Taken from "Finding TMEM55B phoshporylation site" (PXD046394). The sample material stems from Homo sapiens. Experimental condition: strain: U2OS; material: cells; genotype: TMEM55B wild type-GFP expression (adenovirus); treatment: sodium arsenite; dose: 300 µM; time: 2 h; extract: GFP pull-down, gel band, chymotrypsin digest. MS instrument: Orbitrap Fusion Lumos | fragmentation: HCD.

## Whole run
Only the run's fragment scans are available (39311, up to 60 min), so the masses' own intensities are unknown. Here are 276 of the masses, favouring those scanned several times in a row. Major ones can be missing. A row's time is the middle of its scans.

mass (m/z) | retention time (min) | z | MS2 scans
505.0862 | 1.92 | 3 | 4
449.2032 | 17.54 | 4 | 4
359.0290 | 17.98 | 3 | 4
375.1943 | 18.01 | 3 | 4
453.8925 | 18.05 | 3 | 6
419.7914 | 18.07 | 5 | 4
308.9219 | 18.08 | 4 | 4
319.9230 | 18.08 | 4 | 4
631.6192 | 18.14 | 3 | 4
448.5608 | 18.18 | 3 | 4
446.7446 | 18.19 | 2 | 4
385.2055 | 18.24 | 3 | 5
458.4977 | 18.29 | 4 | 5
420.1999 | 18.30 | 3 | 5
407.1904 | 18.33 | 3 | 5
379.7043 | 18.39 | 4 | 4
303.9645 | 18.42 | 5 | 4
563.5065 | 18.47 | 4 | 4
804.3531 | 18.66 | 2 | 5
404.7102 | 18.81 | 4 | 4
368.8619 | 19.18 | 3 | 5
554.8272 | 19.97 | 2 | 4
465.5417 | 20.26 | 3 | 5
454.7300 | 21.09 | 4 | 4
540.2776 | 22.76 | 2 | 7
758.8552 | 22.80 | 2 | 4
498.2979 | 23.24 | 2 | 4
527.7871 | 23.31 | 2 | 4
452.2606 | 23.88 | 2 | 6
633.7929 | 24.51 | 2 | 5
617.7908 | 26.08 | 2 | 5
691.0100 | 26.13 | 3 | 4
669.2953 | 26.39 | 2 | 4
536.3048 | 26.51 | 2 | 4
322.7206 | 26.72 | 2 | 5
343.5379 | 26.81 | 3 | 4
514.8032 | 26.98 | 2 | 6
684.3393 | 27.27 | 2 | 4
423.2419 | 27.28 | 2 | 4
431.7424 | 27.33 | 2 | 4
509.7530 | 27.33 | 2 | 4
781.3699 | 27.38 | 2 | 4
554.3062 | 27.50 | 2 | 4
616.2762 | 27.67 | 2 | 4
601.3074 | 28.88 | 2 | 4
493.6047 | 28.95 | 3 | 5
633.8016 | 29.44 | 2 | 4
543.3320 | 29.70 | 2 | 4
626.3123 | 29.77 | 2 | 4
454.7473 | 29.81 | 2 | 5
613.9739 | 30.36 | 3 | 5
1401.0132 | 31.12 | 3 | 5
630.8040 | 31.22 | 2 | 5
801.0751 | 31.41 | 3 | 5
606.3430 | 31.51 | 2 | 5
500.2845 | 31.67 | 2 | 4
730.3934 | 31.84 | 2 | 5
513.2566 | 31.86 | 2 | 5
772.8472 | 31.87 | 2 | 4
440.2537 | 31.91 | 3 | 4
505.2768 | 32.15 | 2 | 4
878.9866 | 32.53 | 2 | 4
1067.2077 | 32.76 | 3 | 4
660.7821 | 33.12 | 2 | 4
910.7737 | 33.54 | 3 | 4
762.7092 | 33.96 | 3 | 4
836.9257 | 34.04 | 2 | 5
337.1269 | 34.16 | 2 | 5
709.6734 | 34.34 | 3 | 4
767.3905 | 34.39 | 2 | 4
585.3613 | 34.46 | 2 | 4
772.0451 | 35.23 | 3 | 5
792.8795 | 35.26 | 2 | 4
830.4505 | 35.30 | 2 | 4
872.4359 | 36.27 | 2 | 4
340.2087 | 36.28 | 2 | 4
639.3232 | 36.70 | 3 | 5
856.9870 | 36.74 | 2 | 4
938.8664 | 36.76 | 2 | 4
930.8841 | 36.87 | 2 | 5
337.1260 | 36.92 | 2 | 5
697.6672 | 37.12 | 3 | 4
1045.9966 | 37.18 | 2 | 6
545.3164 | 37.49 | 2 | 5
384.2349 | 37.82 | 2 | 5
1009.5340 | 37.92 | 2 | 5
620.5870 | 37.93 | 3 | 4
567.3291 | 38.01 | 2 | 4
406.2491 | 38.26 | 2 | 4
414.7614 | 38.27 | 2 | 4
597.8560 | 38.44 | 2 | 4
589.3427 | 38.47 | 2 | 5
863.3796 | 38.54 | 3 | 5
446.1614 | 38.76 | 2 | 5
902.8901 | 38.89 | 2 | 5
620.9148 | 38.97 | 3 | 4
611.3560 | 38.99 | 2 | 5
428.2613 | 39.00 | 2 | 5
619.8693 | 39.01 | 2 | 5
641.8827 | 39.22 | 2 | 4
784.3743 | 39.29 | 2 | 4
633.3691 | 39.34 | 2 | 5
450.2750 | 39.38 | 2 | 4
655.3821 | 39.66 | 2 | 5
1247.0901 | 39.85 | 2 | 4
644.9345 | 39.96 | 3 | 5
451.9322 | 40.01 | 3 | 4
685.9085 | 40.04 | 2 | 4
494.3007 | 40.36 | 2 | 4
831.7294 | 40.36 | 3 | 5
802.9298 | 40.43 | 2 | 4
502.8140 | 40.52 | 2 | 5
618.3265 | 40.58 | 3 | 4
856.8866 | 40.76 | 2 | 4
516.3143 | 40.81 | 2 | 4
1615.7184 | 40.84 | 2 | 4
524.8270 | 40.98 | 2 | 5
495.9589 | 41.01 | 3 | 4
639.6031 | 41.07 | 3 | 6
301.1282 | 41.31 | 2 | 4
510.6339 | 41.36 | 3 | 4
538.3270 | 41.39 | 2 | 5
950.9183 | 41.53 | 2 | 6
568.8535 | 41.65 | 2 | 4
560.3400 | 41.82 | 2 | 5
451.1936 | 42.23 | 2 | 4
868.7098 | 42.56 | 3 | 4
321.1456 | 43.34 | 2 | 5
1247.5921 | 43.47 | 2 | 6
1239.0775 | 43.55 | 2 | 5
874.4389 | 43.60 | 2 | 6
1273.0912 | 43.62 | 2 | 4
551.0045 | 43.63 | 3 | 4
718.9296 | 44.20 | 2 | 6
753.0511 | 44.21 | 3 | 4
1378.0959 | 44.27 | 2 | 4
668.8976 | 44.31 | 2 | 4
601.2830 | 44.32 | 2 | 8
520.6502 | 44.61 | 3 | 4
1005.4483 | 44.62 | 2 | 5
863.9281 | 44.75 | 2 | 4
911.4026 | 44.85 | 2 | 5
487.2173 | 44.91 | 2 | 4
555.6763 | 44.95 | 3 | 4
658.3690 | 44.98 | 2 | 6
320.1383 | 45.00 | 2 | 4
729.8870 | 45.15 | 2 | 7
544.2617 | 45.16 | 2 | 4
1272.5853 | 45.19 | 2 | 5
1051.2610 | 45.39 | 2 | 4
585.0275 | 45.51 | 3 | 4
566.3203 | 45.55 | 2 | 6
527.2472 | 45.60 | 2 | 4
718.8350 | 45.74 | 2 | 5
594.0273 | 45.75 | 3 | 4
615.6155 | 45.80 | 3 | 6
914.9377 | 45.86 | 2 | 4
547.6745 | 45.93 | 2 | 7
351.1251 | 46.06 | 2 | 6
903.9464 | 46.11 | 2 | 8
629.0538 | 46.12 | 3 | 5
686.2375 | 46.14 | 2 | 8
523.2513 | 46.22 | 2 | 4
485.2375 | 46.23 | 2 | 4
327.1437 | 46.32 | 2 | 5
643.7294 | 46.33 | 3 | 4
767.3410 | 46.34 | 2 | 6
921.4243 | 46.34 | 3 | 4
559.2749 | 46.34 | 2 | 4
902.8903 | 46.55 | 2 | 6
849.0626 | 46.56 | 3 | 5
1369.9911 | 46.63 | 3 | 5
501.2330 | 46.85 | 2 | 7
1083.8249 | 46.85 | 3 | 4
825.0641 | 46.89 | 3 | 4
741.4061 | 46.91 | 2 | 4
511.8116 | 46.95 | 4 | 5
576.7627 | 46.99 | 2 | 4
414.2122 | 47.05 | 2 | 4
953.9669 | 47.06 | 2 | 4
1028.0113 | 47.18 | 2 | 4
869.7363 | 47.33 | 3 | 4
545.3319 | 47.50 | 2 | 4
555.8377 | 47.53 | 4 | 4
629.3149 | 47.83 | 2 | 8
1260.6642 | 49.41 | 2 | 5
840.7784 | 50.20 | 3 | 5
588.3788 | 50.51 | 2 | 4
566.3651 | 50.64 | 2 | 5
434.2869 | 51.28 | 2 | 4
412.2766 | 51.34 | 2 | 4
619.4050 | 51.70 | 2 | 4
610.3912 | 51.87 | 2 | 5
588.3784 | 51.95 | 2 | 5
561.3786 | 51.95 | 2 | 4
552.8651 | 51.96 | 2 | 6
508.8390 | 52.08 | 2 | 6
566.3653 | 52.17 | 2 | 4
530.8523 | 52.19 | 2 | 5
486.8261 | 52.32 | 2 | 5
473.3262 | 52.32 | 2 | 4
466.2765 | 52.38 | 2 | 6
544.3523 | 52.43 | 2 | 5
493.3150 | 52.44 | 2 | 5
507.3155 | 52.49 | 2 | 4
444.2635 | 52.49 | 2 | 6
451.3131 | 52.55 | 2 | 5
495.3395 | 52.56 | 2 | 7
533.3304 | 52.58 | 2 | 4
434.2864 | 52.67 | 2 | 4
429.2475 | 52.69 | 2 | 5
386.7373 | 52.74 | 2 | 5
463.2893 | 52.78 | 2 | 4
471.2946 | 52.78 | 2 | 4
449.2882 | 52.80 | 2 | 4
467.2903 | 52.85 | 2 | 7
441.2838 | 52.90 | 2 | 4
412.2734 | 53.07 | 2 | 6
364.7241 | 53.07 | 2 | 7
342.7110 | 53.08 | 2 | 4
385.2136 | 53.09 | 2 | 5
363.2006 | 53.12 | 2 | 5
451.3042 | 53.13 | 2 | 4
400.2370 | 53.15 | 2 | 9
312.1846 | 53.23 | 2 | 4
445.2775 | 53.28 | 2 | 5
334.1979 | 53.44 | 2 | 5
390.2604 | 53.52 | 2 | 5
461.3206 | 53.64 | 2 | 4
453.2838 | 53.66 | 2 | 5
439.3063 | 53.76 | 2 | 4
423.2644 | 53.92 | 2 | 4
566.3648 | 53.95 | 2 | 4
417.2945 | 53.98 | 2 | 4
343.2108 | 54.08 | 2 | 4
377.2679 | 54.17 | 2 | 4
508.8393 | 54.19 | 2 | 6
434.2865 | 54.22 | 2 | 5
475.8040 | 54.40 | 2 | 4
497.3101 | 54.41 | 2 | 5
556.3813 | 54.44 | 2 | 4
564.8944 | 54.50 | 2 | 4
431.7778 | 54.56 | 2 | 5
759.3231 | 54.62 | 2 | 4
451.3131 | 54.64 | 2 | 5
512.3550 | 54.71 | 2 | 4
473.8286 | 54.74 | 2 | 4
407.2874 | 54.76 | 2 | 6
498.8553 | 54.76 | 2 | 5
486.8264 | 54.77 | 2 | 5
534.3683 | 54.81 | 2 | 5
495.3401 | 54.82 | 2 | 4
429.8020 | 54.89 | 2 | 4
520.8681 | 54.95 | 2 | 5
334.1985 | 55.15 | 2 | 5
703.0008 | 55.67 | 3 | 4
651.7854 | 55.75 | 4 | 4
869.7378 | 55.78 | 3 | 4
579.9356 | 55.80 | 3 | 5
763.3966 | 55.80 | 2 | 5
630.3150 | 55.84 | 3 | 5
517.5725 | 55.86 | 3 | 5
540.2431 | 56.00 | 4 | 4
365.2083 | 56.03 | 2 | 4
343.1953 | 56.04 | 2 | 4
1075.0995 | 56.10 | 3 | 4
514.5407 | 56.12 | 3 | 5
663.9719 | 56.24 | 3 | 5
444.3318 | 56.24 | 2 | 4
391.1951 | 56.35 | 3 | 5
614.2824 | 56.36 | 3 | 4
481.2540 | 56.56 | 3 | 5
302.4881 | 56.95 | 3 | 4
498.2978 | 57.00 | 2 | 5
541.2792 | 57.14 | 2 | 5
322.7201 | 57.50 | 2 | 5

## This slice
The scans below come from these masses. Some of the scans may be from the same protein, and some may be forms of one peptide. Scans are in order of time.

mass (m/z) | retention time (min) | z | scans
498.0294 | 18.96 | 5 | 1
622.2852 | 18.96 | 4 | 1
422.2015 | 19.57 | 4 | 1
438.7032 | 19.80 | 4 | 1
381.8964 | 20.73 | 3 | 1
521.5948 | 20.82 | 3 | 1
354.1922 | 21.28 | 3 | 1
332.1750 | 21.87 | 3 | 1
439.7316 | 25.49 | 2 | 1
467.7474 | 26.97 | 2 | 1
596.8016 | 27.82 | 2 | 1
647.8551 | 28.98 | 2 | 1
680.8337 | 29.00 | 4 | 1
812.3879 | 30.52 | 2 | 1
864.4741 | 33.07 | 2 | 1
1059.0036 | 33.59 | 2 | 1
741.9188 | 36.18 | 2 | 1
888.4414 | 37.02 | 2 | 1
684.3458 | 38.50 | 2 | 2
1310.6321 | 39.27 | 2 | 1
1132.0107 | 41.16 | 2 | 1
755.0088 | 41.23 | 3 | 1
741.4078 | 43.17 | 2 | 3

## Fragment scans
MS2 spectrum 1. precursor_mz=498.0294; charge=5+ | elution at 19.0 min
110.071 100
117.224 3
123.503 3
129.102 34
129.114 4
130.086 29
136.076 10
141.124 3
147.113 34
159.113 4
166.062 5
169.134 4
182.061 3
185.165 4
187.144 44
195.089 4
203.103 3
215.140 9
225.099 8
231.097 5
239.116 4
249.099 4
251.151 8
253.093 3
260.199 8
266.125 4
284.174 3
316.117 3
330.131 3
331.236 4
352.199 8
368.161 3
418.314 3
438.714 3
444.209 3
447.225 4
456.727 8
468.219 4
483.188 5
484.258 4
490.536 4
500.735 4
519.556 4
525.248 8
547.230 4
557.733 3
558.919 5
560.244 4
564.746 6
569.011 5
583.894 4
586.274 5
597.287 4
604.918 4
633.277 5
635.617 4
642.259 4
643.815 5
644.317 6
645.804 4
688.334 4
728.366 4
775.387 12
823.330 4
Putative IDs:
  TLHTEDTDHQHTASHGEEEALK (0.99)
Marked peaks:
mz,ion
147.11,y1
260.20,y2
331.24,y3
775.39,y7
456.73,y8^2
525.25,y14^3
635.62,y17^3
215.14,b2
352.20,b3
633.28,b17^3
129.10,y1-H2O
130.09,y1-NH3
645.80,y12-H2O^2
187.14,a2
195.09,int HG
203.10,int TE-CO
225.10,int SH
231.10,int TE
239.12,int HT
251.15,int LH
253.09,int DH
266.13,int HQ
316.12,int GEE
330.13,int EEA
368.16,int HTE
483.19,int HTED
110.07,H immonium

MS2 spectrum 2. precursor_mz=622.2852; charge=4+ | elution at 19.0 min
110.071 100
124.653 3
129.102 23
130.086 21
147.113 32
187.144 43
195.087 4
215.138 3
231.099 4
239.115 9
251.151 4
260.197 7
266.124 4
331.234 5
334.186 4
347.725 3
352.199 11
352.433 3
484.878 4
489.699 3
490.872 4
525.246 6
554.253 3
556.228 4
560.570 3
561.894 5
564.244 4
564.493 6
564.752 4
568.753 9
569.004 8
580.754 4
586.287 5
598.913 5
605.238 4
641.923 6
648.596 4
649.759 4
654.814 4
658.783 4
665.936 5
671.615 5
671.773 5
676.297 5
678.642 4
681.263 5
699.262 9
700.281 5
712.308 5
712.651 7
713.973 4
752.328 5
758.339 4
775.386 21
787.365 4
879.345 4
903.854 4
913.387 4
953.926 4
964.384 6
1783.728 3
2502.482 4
The same neutral mass as scan 1, in a different charge state and at about the same time. Recurring here: scan 1's b2, b3, y1, y2, y3, y7 and y14^3.
Putative IDs:
  TLHTEDTDHQHTASHGEEEALK (0.99)
Marked peaks:
mz,ion
147.11,y1
260.20,y2
331.23,y3
775.39,y7
586.29,y11^2
654.81,y12^2
787.37,y14^2
525.25,y14^3
678.64,y18^3
712.31,y19^3
568.75,y20^4
215.14,b2
352.20,b3
913.39,b8
676.30,b18^3
129.10,y1-H2O
130.09,y1-NH3
334.19,b3-H2O
580.75,b10-H2O^2
187.14,a2
195.09,int HG
231.10,int TE
239.12,int HT
251.15,int LH
266.12,int HQ
110.07,H immonium
569.00,y20^4 M+1

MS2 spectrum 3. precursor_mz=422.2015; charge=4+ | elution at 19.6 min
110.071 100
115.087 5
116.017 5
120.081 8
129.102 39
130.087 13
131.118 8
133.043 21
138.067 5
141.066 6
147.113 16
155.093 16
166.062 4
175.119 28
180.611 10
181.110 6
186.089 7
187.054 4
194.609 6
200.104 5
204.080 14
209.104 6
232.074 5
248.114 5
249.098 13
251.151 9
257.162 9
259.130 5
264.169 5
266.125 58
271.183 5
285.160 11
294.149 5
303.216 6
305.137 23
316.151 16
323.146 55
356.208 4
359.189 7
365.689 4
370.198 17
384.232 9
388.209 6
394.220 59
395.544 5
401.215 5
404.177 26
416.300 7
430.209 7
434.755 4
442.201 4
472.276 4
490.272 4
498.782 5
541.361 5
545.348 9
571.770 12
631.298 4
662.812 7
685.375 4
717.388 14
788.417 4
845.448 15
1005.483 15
Putative IDs:
  IC[+57.0215]AQAHC[+57.0215]GAGDELKR (0.99)
Marked peaks:
mz,ion
175.12,y1
303.22,y2
416.30,y3
545.35,y4
717.39,y6
788.42,y7
845.45,y8
1005.48,y9
571.77,y10^2
264.17,y4-H2O^2
662.81,y12-NH3^2
186.09,int GAG
110.07,H immonium
133.04,C(cam) immonium

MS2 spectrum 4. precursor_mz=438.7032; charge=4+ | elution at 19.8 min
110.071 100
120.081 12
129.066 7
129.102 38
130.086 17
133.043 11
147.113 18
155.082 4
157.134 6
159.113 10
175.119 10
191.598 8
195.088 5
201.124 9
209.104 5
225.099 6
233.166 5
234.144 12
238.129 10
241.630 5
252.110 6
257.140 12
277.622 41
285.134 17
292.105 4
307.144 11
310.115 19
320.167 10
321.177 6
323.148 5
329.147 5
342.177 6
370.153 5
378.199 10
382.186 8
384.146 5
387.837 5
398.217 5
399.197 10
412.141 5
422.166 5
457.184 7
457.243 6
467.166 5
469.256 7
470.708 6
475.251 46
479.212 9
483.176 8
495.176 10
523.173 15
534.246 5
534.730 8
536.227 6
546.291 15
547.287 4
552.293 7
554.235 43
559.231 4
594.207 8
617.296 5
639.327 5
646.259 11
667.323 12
Putative IDs: no reliable match

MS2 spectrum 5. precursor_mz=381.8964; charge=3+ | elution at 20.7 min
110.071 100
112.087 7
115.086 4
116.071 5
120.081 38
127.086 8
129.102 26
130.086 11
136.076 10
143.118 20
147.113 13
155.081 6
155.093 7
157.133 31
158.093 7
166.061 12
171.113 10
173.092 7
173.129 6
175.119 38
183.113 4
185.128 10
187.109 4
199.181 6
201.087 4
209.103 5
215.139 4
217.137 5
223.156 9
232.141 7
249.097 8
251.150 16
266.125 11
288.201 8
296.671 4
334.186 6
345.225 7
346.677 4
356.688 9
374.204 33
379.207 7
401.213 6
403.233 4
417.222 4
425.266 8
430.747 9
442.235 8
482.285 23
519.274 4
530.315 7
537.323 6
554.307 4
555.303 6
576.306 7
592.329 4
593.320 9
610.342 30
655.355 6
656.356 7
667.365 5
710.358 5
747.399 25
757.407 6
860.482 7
Putative IDs:
  VAIIHQHLGR (0.99)
Marked peaks:
mz,ion
175.12,y1
232.14,y2
345.23,y3
482.29,y4
610.34,y5
747.40,y6
374.20,y6^2
860.48,y7
430.75,y7^2
171.11,b2
158.09,y1-NH3
593.32,y5-NH3
143.12,a2
157.13,int AI-CO
185.13,int AI
223.16,int IH-CO
251.15,int IH
266.13,int HQ
379.21,int IHQ
110.07,H immonium
112.09,R-NH3 immonium

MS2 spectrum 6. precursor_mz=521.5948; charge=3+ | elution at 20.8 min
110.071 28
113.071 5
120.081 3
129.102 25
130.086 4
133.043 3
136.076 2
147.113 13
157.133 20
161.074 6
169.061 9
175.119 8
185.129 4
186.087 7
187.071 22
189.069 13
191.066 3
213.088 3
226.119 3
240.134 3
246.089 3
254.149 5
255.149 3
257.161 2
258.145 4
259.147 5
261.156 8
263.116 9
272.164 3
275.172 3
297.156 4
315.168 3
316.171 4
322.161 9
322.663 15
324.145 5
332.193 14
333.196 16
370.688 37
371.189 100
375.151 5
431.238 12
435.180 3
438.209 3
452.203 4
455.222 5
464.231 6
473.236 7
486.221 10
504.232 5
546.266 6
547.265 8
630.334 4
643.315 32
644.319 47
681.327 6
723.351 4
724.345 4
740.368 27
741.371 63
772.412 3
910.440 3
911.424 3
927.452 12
Putative IDs:
  ALQWHPDKNPDNK (0.90)
Marked peaks:
mz,ion
147.11,y1
261.16,y2
473.24,y4
927.45,y8
464.23,y8^2
185.13,b2
129.10,y1-H2O
130.09,y1-NH3
455.22,y4-H2O
157.13,a2
110.07,H immonium
Probable second peptide in the scan: EGIPPDQQR, 2+, precursor 520.26. Ions: y1 175.12, b2 187.07, y3 431.24, y4 546.27, y5 643.32, y6 740.37

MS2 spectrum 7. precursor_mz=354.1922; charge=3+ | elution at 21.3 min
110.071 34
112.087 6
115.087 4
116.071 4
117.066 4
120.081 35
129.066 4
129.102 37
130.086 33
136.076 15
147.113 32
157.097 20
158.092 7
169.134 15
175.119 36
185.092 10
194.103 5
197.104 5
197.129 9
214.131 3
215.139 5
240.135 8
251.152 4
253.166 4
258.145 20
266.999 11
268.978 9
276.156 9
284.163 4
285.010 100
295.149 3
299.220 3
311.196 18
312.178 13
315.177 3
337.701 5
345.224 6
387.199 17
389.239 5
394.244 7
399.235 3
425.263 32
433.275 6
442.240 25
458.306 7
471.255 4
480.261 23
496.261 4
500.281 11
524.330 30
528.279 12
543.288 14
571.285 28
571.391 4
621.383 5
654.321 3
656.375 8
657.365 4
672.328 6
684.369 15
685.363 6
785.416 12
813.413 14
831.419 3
Putative IDs:
  TGRLDELEK (0.99)
Marked peaks:
mz,ion
147.11,y1
276.16,y2
389.24,y3
480.26,y8^2
315.18,b3
158.09,b3^2
543.29,b5
672.33,b6
785.42,b7
129.10,y1-H2O
130.09,y1-NH3
258.15,y2-H2O
471.26,y8-H2O^2
654.32,b6-H2O
442.24,int GRLD
112.09,R-NH3 immonium

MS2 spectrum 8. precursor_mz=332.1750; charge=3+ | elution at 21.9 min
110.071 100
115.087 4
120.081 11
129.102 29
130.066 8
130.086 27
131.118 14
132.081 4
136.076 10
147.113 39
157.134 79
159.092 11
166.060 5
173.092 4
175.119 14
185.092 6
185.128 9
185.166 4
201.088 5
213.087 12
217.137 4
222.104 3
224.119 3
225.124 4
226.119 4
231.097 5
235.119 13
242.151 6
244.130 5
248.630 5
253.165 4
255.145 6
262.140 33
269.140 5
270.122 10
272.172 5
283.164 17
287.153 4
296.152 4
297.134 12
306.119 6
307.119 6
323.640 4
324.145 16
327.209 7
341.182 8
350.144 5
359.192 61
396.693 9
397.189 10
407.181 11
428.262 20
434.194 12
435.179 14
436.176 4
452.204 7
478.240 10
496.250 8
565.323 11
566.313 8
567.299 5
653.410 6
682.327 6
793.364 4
Relative to scan 6, the neutral mass is about 568.26 Da lighter. The peaks in common include that scan's b2 and y1. Moved by the same mass: scan 6's y8 to 359.19 (y3 here).
Putative IDs:
  ALQWHPDK (0.99)
Marked peaks:
mz,ion
147.11,y1
262.14,y2
359.19,y3
496.25,y4
248.63,y4^2
682.33,y5
185.13,b2
129.10,y1-H2O
130.09,y1-NH3
244.13,y2-H2O
341.18,y3-H2O
478.24,y4-H2O
793.36,y6-NH3
396.69,y6-H2O^2
397.19,y6-NH3^2
157.13,a2
185.09,int PD-CO
213.09,int PD
235.12,int HP
242.15,int LQ
296.15,int WH-CO
324.15,int WH
350.14,int HPD
452.20,int QWH
110.07,H immonium
159.09,W immonium

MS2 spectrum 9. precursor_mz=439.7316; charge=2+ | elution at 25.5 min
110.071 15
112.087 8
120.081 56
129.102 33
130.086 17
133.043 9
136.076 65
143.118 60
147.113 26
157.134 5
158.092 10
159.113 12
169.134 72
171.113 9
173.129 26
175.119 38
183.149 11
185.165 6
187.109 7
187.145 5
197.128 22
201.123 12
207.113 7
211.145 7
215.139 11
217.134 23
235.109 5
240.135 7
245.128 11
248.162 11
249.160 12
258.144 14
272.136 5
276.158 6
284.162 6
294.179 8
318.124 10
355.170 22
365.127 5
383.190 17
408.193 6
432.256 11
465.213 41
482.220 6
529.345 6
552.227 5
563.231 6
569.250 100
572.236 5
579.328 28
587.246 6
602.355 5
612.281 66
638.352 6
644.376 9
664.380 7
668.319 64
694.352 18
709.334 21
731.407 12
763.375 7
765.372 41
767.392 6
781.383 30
Putative IDs:
  IPVSFC[+57.0215]R (0.99)
Marked peaks:
mz,ion
175.12,y1
482.22,y3
569.25,y4
668.32,y5
765.37,y6
383.19,y6^2
211.15,b2
158.09,y1-NH3
318.12,y2-NH3
552.23,y4-NH3
183.15,a2
284.16,int PVS
112.09,R-NH3 immonium
120.08,F immonium
133.04,C(cam) immonium
Probable second peptide in the scan: GLPFGC[+57.0215]TK, 2+, precursor 440.22. Ions: y1 147.11, b2 171.11, y2 248.16, y3 408.19, y4 465.21, y5 612.28, y6 709.33

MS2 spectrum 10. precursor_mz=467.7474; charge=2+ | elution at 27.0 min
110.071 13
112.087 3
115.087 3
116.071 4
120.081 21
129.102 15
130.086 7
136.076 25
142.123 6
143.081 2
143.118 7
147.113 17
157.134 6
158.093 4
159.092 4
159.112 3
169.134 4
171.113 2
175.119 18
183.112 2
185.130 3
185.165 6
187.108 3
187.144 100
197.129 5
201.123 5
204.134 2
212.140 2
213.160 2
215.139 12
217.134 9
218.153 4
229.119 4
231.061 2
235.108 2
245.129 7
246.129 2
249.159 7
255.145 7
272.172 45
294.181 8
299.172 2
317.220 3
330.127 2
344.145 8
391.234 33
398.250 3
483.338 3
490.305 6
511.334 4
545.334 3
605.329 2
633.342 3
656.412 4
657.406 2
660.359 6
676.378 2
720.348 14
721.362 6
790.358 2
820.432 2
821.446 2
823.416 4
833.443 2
Putative IDs:
  TIDDVPFK (0.99)
Marked peaks:
mz,ion
147.11,y1
294.18,y2
391.23,y3
490.31,y4
605.33,y5
833.44,y7
215.14,b2
129.10,y1-H2O
130.09,y1-NH3
197.13,b2-H2O
187.14,a2
201.12,int ID-CO
217.13,int PF-CO
229.12,int ID
231.06,int DD
245.13,int PF
330.13,int DDV
344.15,int IDD
120.08,F immonium

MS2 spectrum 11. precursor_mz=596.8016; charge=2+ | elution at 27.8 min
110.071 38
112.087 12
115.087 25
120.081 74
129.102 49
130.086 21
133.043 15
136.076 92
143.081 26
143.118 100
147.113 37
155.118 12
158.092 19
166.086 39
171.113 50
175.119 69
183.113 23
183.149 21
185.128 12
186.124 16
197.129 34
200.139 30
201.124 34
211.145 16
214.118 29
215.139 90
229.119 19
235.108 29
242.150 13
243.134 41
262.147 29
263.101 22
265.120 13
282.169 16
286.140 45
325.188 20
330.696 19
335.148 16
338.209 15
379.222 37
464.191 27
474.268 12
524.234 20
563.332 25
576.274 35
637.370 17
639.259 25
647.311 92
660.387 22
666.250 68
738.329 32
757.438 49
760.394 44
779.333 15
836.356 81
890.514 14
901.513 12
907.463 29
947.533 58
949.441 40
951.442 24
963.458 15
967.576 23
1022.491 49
Putative IDs:
  AVDFLAANESR (0.99)
Marked peaks:
mz,ion
175.12,y1
576.27,y5
647.31,y6
760.39,y7
907.46,y8
1022.49,y9
171.11,b2
286.14,b3
158.09,y1-NH3
143.12,a2
112.09,R-NH3 immonium
120.08,F immonium

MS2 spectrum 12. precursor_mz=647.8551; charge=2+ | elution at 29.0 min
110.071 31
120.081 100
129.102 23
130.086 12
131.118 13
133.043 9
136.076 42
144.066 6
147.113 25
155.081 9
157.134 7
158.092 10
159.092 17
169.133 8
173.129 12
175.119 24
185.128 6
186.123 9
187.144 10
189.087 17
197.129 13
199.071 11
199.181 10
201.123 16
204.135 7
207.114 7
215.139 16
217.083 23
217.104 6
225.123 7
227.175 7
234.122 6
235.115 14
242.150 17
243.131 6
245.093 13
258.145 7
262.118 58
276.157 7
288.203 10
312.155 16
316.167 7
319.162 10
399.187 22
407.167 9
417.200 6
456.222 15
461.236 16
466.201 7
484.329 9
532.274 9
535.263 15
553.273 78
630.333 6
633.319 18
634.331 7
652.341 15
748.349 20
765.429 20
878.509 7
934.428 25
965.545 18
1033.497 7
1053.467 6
Putative IDs:
  DTLSILVPHGDK (0.99)
Marked peaks:
mz,ion
147.11,y1
319.16,y3
456.22,y4
553.27,y5
652.34,y6
765.43,y7
878.51,y8
965.55,y9
217.08,b2
417.20,b4
129.10,y1-H2O
130.09,y1-NH3
535.26,y5-H2O
634.33,y6-H2O
199.07,b2-H2O
312.16,b3-H2O
399.19,b4-H2O
189.09,a2
407.17,int PHGD
110.07,H immonium
Probable second peptide in the scan: FNVWDTAGQEK, 2+, precursor 647.81. Ions: b2 262.12, y2 276.16, y4 461.24, y5 532.27, y6 633.32, y7 748.35, y8 934.43, y9 1033.50

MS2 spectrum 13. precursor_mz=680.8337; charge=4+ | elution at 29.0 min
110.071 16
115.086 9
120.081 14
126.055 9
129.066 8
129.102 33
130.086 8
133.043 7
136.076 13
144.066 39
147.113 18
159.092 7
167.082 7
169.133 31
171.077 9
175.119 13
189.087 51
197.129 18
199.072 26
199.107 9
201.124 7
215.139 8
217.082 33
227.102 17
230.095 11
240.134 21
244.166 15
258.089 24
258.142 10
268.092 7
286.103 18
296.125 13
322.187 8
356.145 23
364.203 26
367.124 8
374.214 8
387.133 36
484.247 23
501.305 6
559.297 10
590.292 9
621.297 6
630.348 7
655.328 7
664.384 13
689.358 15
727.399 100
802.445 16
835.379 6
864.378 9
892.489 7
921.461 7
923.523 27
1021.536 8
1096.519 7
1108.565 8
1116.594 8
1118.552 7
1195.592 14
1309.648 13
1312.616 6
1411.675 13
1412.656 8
Putative IDs:
  DTSSEEVNLSHIVPC[+57.0215]EPVPEEKPK (0.90)
Marked peaks:
mz,ion
147.11,y1
244.17,y2
501.31,y4
630.35,y5
727.40,y6
364.20,y6^2
923.52,y8
1309.65,y11
655.33,y11^2
217.08,b2
1312.62,b12
1411.68,b13
129.10,y1-H2O
130.09,y1-NH3
199.07,b2-H2O
286.10,b3-H2O
189.09,a2
356.15,int PEE
387.13,int PC[+57.0215]E
110.07,H immonium
133.04,C(cam) immonium

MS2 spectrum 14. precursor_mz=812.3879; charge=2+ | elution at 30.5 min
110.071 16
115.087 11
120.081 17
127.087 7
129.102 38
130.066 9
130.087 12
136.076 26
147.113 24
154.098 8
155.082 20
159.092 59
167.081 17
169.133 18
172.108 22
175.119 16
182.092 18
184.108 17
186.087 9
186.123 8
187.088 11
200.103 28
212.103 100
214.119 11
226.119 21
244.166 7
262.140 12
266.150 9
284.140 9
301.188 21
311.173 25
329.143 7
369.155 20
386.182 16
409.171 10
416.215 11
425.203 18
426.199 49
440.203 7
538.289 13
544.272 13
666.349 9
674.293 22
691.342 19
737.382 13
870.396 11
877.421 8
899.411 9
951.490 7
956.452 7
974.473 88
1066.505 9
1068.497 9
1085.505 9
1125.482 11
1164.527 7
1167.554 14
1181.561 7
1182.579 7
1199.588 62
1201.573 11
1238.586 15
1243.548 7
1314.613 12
Putative IDs:
  QAWATDDVAQIYDK (0.99)
Marked peaks:
mz,ion
147.11,y1
262.14,y2
425.20,y3
538.29,y4
666.35,y5
737.38,y6
1066.51,y9
1167.55,y10
1238.59,y11
200.10,b2
386.18,b3
129.10,y1-H2O
130.09,y1-NH3
182.09,b2-H2O
369.16,b3-NH3
1181.56,b11-H2O
172.11,a2
136.08,Y immonium
159.09,W immonium

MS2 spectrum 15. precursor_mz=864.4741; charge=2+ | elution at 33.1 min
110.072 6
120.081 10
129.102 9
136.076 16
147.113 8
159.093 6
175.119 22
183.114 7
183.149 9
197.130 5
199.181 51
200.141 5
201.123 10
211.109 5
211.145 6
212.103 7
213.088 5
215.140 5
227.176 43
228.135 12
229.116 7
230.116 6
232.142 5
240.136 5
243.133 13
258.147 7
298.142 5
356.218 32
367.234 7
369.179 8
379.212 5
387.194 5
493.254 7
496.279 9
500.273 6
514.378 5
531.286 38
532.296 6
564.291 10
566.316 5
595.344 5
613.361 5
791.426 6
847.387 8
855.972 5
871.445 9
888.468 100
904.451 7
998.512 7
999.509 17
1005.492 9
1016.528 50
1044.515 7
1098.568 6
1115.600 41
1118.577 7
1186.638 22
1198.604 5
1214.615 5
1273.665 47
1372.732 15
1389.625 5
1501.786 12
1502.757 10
Putative IDs:
  LIEVSAVQPNIANFGR (0.99)
Marked peaks:
mz,ion
175.12,y1
232.14,y2
379.21,y3
493.25,y4
564.29,y5
791.43,y7
888.47,y8
1016.53,y9
1115.60,y10
1186.64,y11
1273.67,y12
1372.73,y13
1501.79,y14
227.18,b2
356.22,b3
613.36,b6
871.45,y8-NH3
999.51,y9-NH3
1098.57,y10-NH3
595.34,b6-H2O
199.18,a2
855.97,p-NH3^2
200.14,int VQ-CO
212.10,int PN
215.14,int IE-CO
228.14,int VQ
240.14,int VSA-H2O
243.13,int IE
258.15,int VSA
120.08,F immonium

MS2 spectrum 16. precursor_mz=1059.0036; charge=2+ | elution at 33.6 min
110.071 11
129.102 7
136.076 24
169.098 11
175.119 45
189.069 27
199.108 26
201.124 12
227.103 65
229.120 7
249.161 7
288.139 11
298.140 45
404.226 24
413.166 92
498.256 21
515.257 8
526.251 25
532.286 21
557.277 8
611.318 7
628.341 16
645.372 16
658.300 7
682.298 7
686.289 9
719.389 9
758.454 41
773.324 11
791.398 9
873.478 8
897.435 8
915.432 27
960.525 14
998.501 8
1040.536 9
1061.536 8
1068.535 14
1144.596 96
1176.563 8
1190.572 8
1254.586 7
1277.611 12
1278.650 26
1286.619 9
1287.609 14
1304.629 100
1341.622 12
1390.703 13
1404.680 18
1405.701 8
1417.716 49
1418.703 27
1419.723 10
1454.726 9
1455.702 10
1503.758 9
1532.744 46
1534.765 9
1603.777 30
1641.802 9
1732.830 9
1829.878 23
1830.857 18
Putative IDs:
  MGVPEADLC[+57.0215]SPSDLLQGTAR (0.99)
Marked peaks:
mz,ion
175.12,y1
404.23,y4
532.29,y5
645.37,y6
758.45,y7
873.48,y8
960.53,y9
1144.60,y11
1304.63,y12
1417.72,y13
1532.74,y14
1603.78,y15
1732.83,y16
1829.88,y17
915.43,y17^2
189.07,b2
288.14,b3
515.26,y5-NH3
628.34,y6-NH3
1040.54,y10-NH3
1286.62,y12-H2O
1287.61,y12-NH3
682.30,b7-H2O
199.11,int PE-CO
201.12,int DL-CO
227.10,int PE
229.12,int DL
298.14,int PEA
413.17,int PEAD
526.25,int PEADL

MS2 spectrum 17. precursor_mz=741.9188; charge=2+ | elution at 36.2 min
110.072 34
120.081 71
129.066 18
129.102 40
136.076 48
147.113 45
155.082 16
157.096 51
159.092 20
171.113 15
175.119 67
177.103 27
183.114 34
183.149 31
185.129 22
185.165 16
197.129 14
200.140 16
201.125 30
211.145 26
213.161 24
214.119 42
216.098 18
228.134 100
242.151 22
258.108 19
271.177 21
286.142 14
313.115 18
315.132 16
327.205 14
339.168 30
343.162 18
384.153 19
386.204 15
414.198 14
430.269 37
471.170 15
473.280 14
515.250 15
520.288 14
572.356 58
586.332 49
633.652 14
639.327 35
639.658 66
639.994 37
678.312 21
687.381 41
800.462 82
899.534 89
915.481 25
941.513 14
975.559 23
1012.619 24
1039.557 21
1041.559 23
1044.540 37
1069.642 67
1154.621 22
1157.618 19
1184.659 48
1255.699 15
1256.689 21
Putative IDs:
  VGAADGLVLDVLGQR (0.99)
Marked peaks:
mz,ion
175.12,y1
473.28,y4
572.36,y5
687.38,y6
800.46,y7
899.53,y8
1012.62,y9
1069.64,y10
1184.66,y11
1255.70,y12
157.10,b2
228.13,b3
414.20,b5
129.10,a2
200.14,a3
386.20,a5
258.11,int AAD
286.14,int DGL
315.13,int GAAD

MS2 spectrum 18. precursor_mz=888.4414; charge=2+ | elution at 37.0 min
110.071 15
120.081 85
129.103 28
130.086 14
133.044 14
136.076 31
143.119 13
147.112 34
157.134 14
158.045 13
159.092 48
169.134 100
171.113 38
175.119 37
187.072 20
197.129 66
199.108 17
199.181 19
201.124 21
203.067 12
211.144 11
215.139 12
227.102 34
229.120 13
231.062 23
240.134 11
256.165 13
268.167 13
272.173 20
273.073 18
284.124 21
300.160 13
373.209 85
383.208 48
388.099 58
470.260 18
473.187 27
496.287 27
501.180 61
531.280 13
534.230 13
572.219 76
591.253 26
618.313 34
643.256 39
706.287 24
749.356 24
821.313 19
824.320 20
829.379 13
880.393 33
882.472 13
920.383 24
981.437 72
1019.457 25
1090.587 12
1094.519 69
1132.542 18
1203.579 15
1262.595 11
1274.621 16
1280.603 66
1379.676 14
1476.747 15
Putative IDs:
  IGEPVWLTMMSGTPEK (0.99)
Marked peaks:
mz,ion
147.11,y1
373.21,y3
531.28,y5
618.31,y6
749.36,y7
880.39,y8
981.44,y9
1094.52,y10
1280.60,y11
1379.68,y12
1476.75,y13
171.11,b2
300.16,b3
129.10,y1-H2O
130.09,y1-NH3
1262.60,y11-H2O
143.12,a2
284.12,int GEP
383.21,int PVW
159.09,W immonium

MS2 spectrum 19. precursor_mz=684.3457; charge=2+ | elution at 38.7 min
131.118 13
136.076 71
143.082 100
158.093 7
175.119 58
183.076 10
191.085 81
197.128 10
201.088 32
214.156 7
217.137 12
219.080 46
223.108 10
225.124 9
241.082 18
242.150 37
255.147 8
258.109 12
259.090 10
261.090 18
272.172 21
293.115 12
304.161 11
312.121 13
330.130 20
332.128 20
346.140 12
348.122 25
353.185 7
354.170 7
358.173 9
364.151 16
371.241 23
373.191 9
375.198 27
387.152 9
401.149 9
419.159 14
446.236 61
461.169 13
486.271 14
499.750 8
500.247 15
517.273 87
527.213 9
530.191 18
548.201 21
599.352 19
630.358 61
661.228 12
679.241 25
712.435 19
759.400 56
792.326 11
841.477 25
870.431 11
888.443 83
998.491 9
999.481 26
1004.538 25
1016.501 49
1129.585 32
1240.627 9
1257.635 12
Putative IDs:
  [+42.0106]-ASYYEILDVPR (0.99)
Marked peaks:
mz,ion
175.12,y1
272.17,y2
371.24,y3
486.27,y4
599.35,y5
712.44,y6
841.48,y7
1004.54,y8
201.09,b2
364.15,b3
527.21,b4
158.09,y1-NH3
255.15,y2-NH3
183.08,b2-H2O
346.14,b3-H2O
136.08,Y immonium

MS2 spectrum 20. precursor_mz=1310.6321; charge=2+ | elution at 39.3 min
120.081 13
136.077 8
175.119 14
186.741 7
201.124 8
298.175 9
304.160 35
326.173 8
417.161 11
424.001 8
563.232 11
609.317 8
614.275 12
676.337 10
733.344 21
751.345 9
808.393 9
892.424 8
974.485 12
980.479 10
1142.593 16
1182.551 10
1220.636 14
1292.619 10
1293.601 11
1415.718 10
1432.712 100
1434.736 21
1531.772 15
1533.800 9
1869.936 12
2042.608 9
Putative IDs:
  SLLGGYC[+57.0215]SSYVPDFVLQGIGSDER picked at isotope +1 (0.90)
Marked peaks:
mz,ion
175.12,y1
304.16,y2
563.23,y5
676.34,y6
733.34,y7
974.49,y9
1220.64,y11
1432.71,y13
1531.77,y14
201.12,b2
751.35,b7
120.08,F immonium
136.08,Y immonium

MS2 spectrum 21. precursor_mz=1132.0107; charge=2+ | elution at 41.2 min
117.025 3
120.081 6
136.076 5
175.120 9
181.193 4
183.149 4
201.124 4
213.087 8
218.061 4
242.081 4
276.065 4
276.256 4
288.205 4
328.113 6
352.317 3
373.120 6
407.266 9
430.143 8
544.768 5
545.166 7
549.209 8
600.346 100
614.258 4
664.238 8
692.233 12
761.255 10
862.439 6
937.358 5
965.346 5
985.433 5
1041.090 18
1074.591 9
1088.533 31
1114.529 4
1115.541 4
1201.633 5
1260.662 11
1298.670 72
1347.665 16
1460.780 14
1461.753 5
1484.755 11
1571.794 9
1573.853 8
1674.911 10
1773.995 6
Putative IDs:
  DPDC[+57.0215]GFSWPLPEFDPSQIR (0.99)
Marked peaks:
mz,ion
175.12,y1
288.21,y2
600.35,y5
862.44,y7
1088.53,y9
544.77,y9^2
1201.63,y10
1298.67,y11
1484.76,y12
1571.79,y13
213.09,b2
328.11,b3
545.17,b5
692.23,b6
965.35,b8
761.26,b7-H2O
664.24,a6
937.36,a8
218.06,int C[+57.0215]G
276.07,int DC[+57.0215]
373.12,int PDC[+57.0215]
120.08,F immonium

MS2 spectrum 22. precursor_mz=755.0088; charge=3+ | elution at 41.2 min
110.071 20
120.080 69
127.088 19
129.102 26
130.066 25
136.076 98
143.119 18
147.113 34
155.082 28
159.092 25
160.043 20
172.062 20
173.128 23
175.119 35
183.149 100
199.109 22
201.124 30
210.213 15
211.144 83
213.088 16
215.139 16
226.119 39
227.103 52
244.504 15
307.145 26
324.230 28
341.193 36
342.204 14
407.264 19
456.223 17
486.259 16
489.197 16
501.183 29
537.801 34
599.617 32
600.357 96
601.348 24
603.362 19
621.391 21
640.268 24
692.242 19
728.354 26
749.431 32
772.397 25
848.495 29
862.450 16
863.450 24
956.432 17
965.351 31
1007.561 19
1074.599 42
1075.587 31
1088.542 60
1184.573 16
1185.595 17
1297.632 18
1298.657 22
The same neutral mass as scan 21, in a different charge state and at about the same time. Shared peaks include scan 21's b2, b6, b8, y1, y5, y7, y9 and y11.
Putative IDs:
  DPDC[+57.0215]GFSWPLPEFDPSQIR (0.90)
Marked peaks:
mz,ion
175.12,y1
600.36,y5
862.45,y7
1088.54,y9
1298.66,y11
213.09,b2
692.24,b6
965.35,b8
486.26,y4-NH3
489.20,int PEFD
120.08,F immonium
159.09,W immonium

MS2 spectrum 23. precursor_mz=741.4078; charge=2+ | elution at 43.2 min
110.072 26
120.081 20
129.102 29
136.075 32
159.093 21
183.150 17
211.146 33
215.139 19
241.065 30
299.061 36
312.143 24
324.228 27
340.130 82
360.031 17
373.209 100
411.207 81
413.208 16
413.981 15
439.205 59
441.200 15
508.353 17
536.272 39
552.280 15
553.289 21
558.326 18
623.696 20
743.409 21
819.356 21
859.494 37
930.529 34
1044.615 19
Putative IDs:
  C[+39.9949]PVVLAPLLYPEK (0.75)
  other (0.25)
Marked peaks:
mz,ion
373.21,y3
536.27,y4
859.49,y7
930.53,y8
241.07,b2
340.13,b3
439.21,b4
552.28,b5
129.10,y1-H2O
312.14,a3
411.21,a4
183.15,int PL-CO
211.15,int PL
324.23,int PLL
136.08,Y immonium

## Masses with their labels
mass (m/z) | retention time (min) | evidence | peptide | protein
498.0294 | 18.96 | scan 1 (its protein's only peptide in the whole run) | TLHTEDTDHQHTASHGEEEALK | WDR59 (rests on one peptide)
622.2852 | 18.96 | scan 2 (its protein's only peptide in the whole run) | TLHTEDTDHQHTASHGEEEALK | WDR59 (rests on one peptide)
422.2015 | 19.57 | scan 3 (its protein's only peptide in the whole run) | IC[+57.0215]AQAHC[+57.0215]GAGDELKR | EDRF1 (rests on one peptide)
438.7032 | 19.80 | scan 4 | no label | -
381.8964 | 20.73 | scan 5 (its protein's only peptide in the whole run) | VAIIHQHLGR | BRAP (rests on one peptide)
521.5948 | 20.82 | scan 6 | ALQWHPDKNPDNK | DNAJB2
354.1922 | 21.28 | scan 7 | TGRLDELEK | SMAD2
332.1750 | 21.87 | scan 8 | ALQWHPDK | DNAJB2
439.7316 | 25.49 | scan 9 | IPVSFC[+57.0215]R | LRCH4
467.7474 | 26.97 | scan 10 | TIDDVPFK | FNIP1
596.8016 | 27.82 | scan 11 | AVDFLAANESR | LEMD3
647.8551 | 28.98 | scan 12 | DTLSILVPHGDK | FNIP1
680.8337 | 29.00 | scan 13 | DTSSEEVNLSHIVPC[+57.0215]EPVPEEKPK | SPART
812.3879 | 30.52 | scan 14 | QAWATDDVAQIYDK | CNOT1
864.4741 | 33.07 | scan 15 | LIEVSAVQPNIANFGR | FNIP1
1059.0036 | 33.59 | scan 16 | MGVPEADLC[+57.0215]SPSDLLQGTAR | LRCH4
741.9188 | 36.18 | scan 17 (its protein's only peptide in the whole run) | VGAADGLVLDVLGQR | RNF217 (rests on one peptide)
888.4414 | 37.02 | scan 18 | IGEPVWLTMMSGTPEK | FNIP1
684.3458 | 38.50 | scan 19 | [+42.0106]-ASYYEILDVPR | DNAJB2
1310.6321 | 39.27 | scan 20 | SLLGGYC[+57.0215]SSYVPDFVLQGIGSDER picked at isotope +1 | FNIP1
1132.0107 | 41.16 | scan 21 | DPDC[+57.0215]GFSWPLPEFDPSQIR | FNIP1
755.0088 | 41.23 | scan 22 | DPDC[+57.0215]GFSWPLPEFDPSQIR | FNIP1
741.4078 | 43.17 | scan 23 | C[+39.9949]PVVLAPLLYPEK (uncertain) | CNOT1, if the peptide is right

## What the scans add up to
- Scans 6, 8 and 19: 3 peptides of DnaJ homolog subfamily B member 2 (DNAJB2, P25686). These scans cover residues 2-12 and 27-39 of its 324 residues.
- Scans 9 and 16: 2 peptides of Leucine-rich repeat and calponin homology domain-containing protein 4 (LRCH4, O75427). These scans cover residues 219-225 and 614-633 of its 683 residues.
- Scans 10, 12, 15, 18, 20, 21 and 22: 6 peptides of Folliculin-interacting protein 1 (FNIP1, Q8TF40). These scans cover residues 25-43, 413-428, 848-855, 907-918 and 983-1022 of its 1166 residues.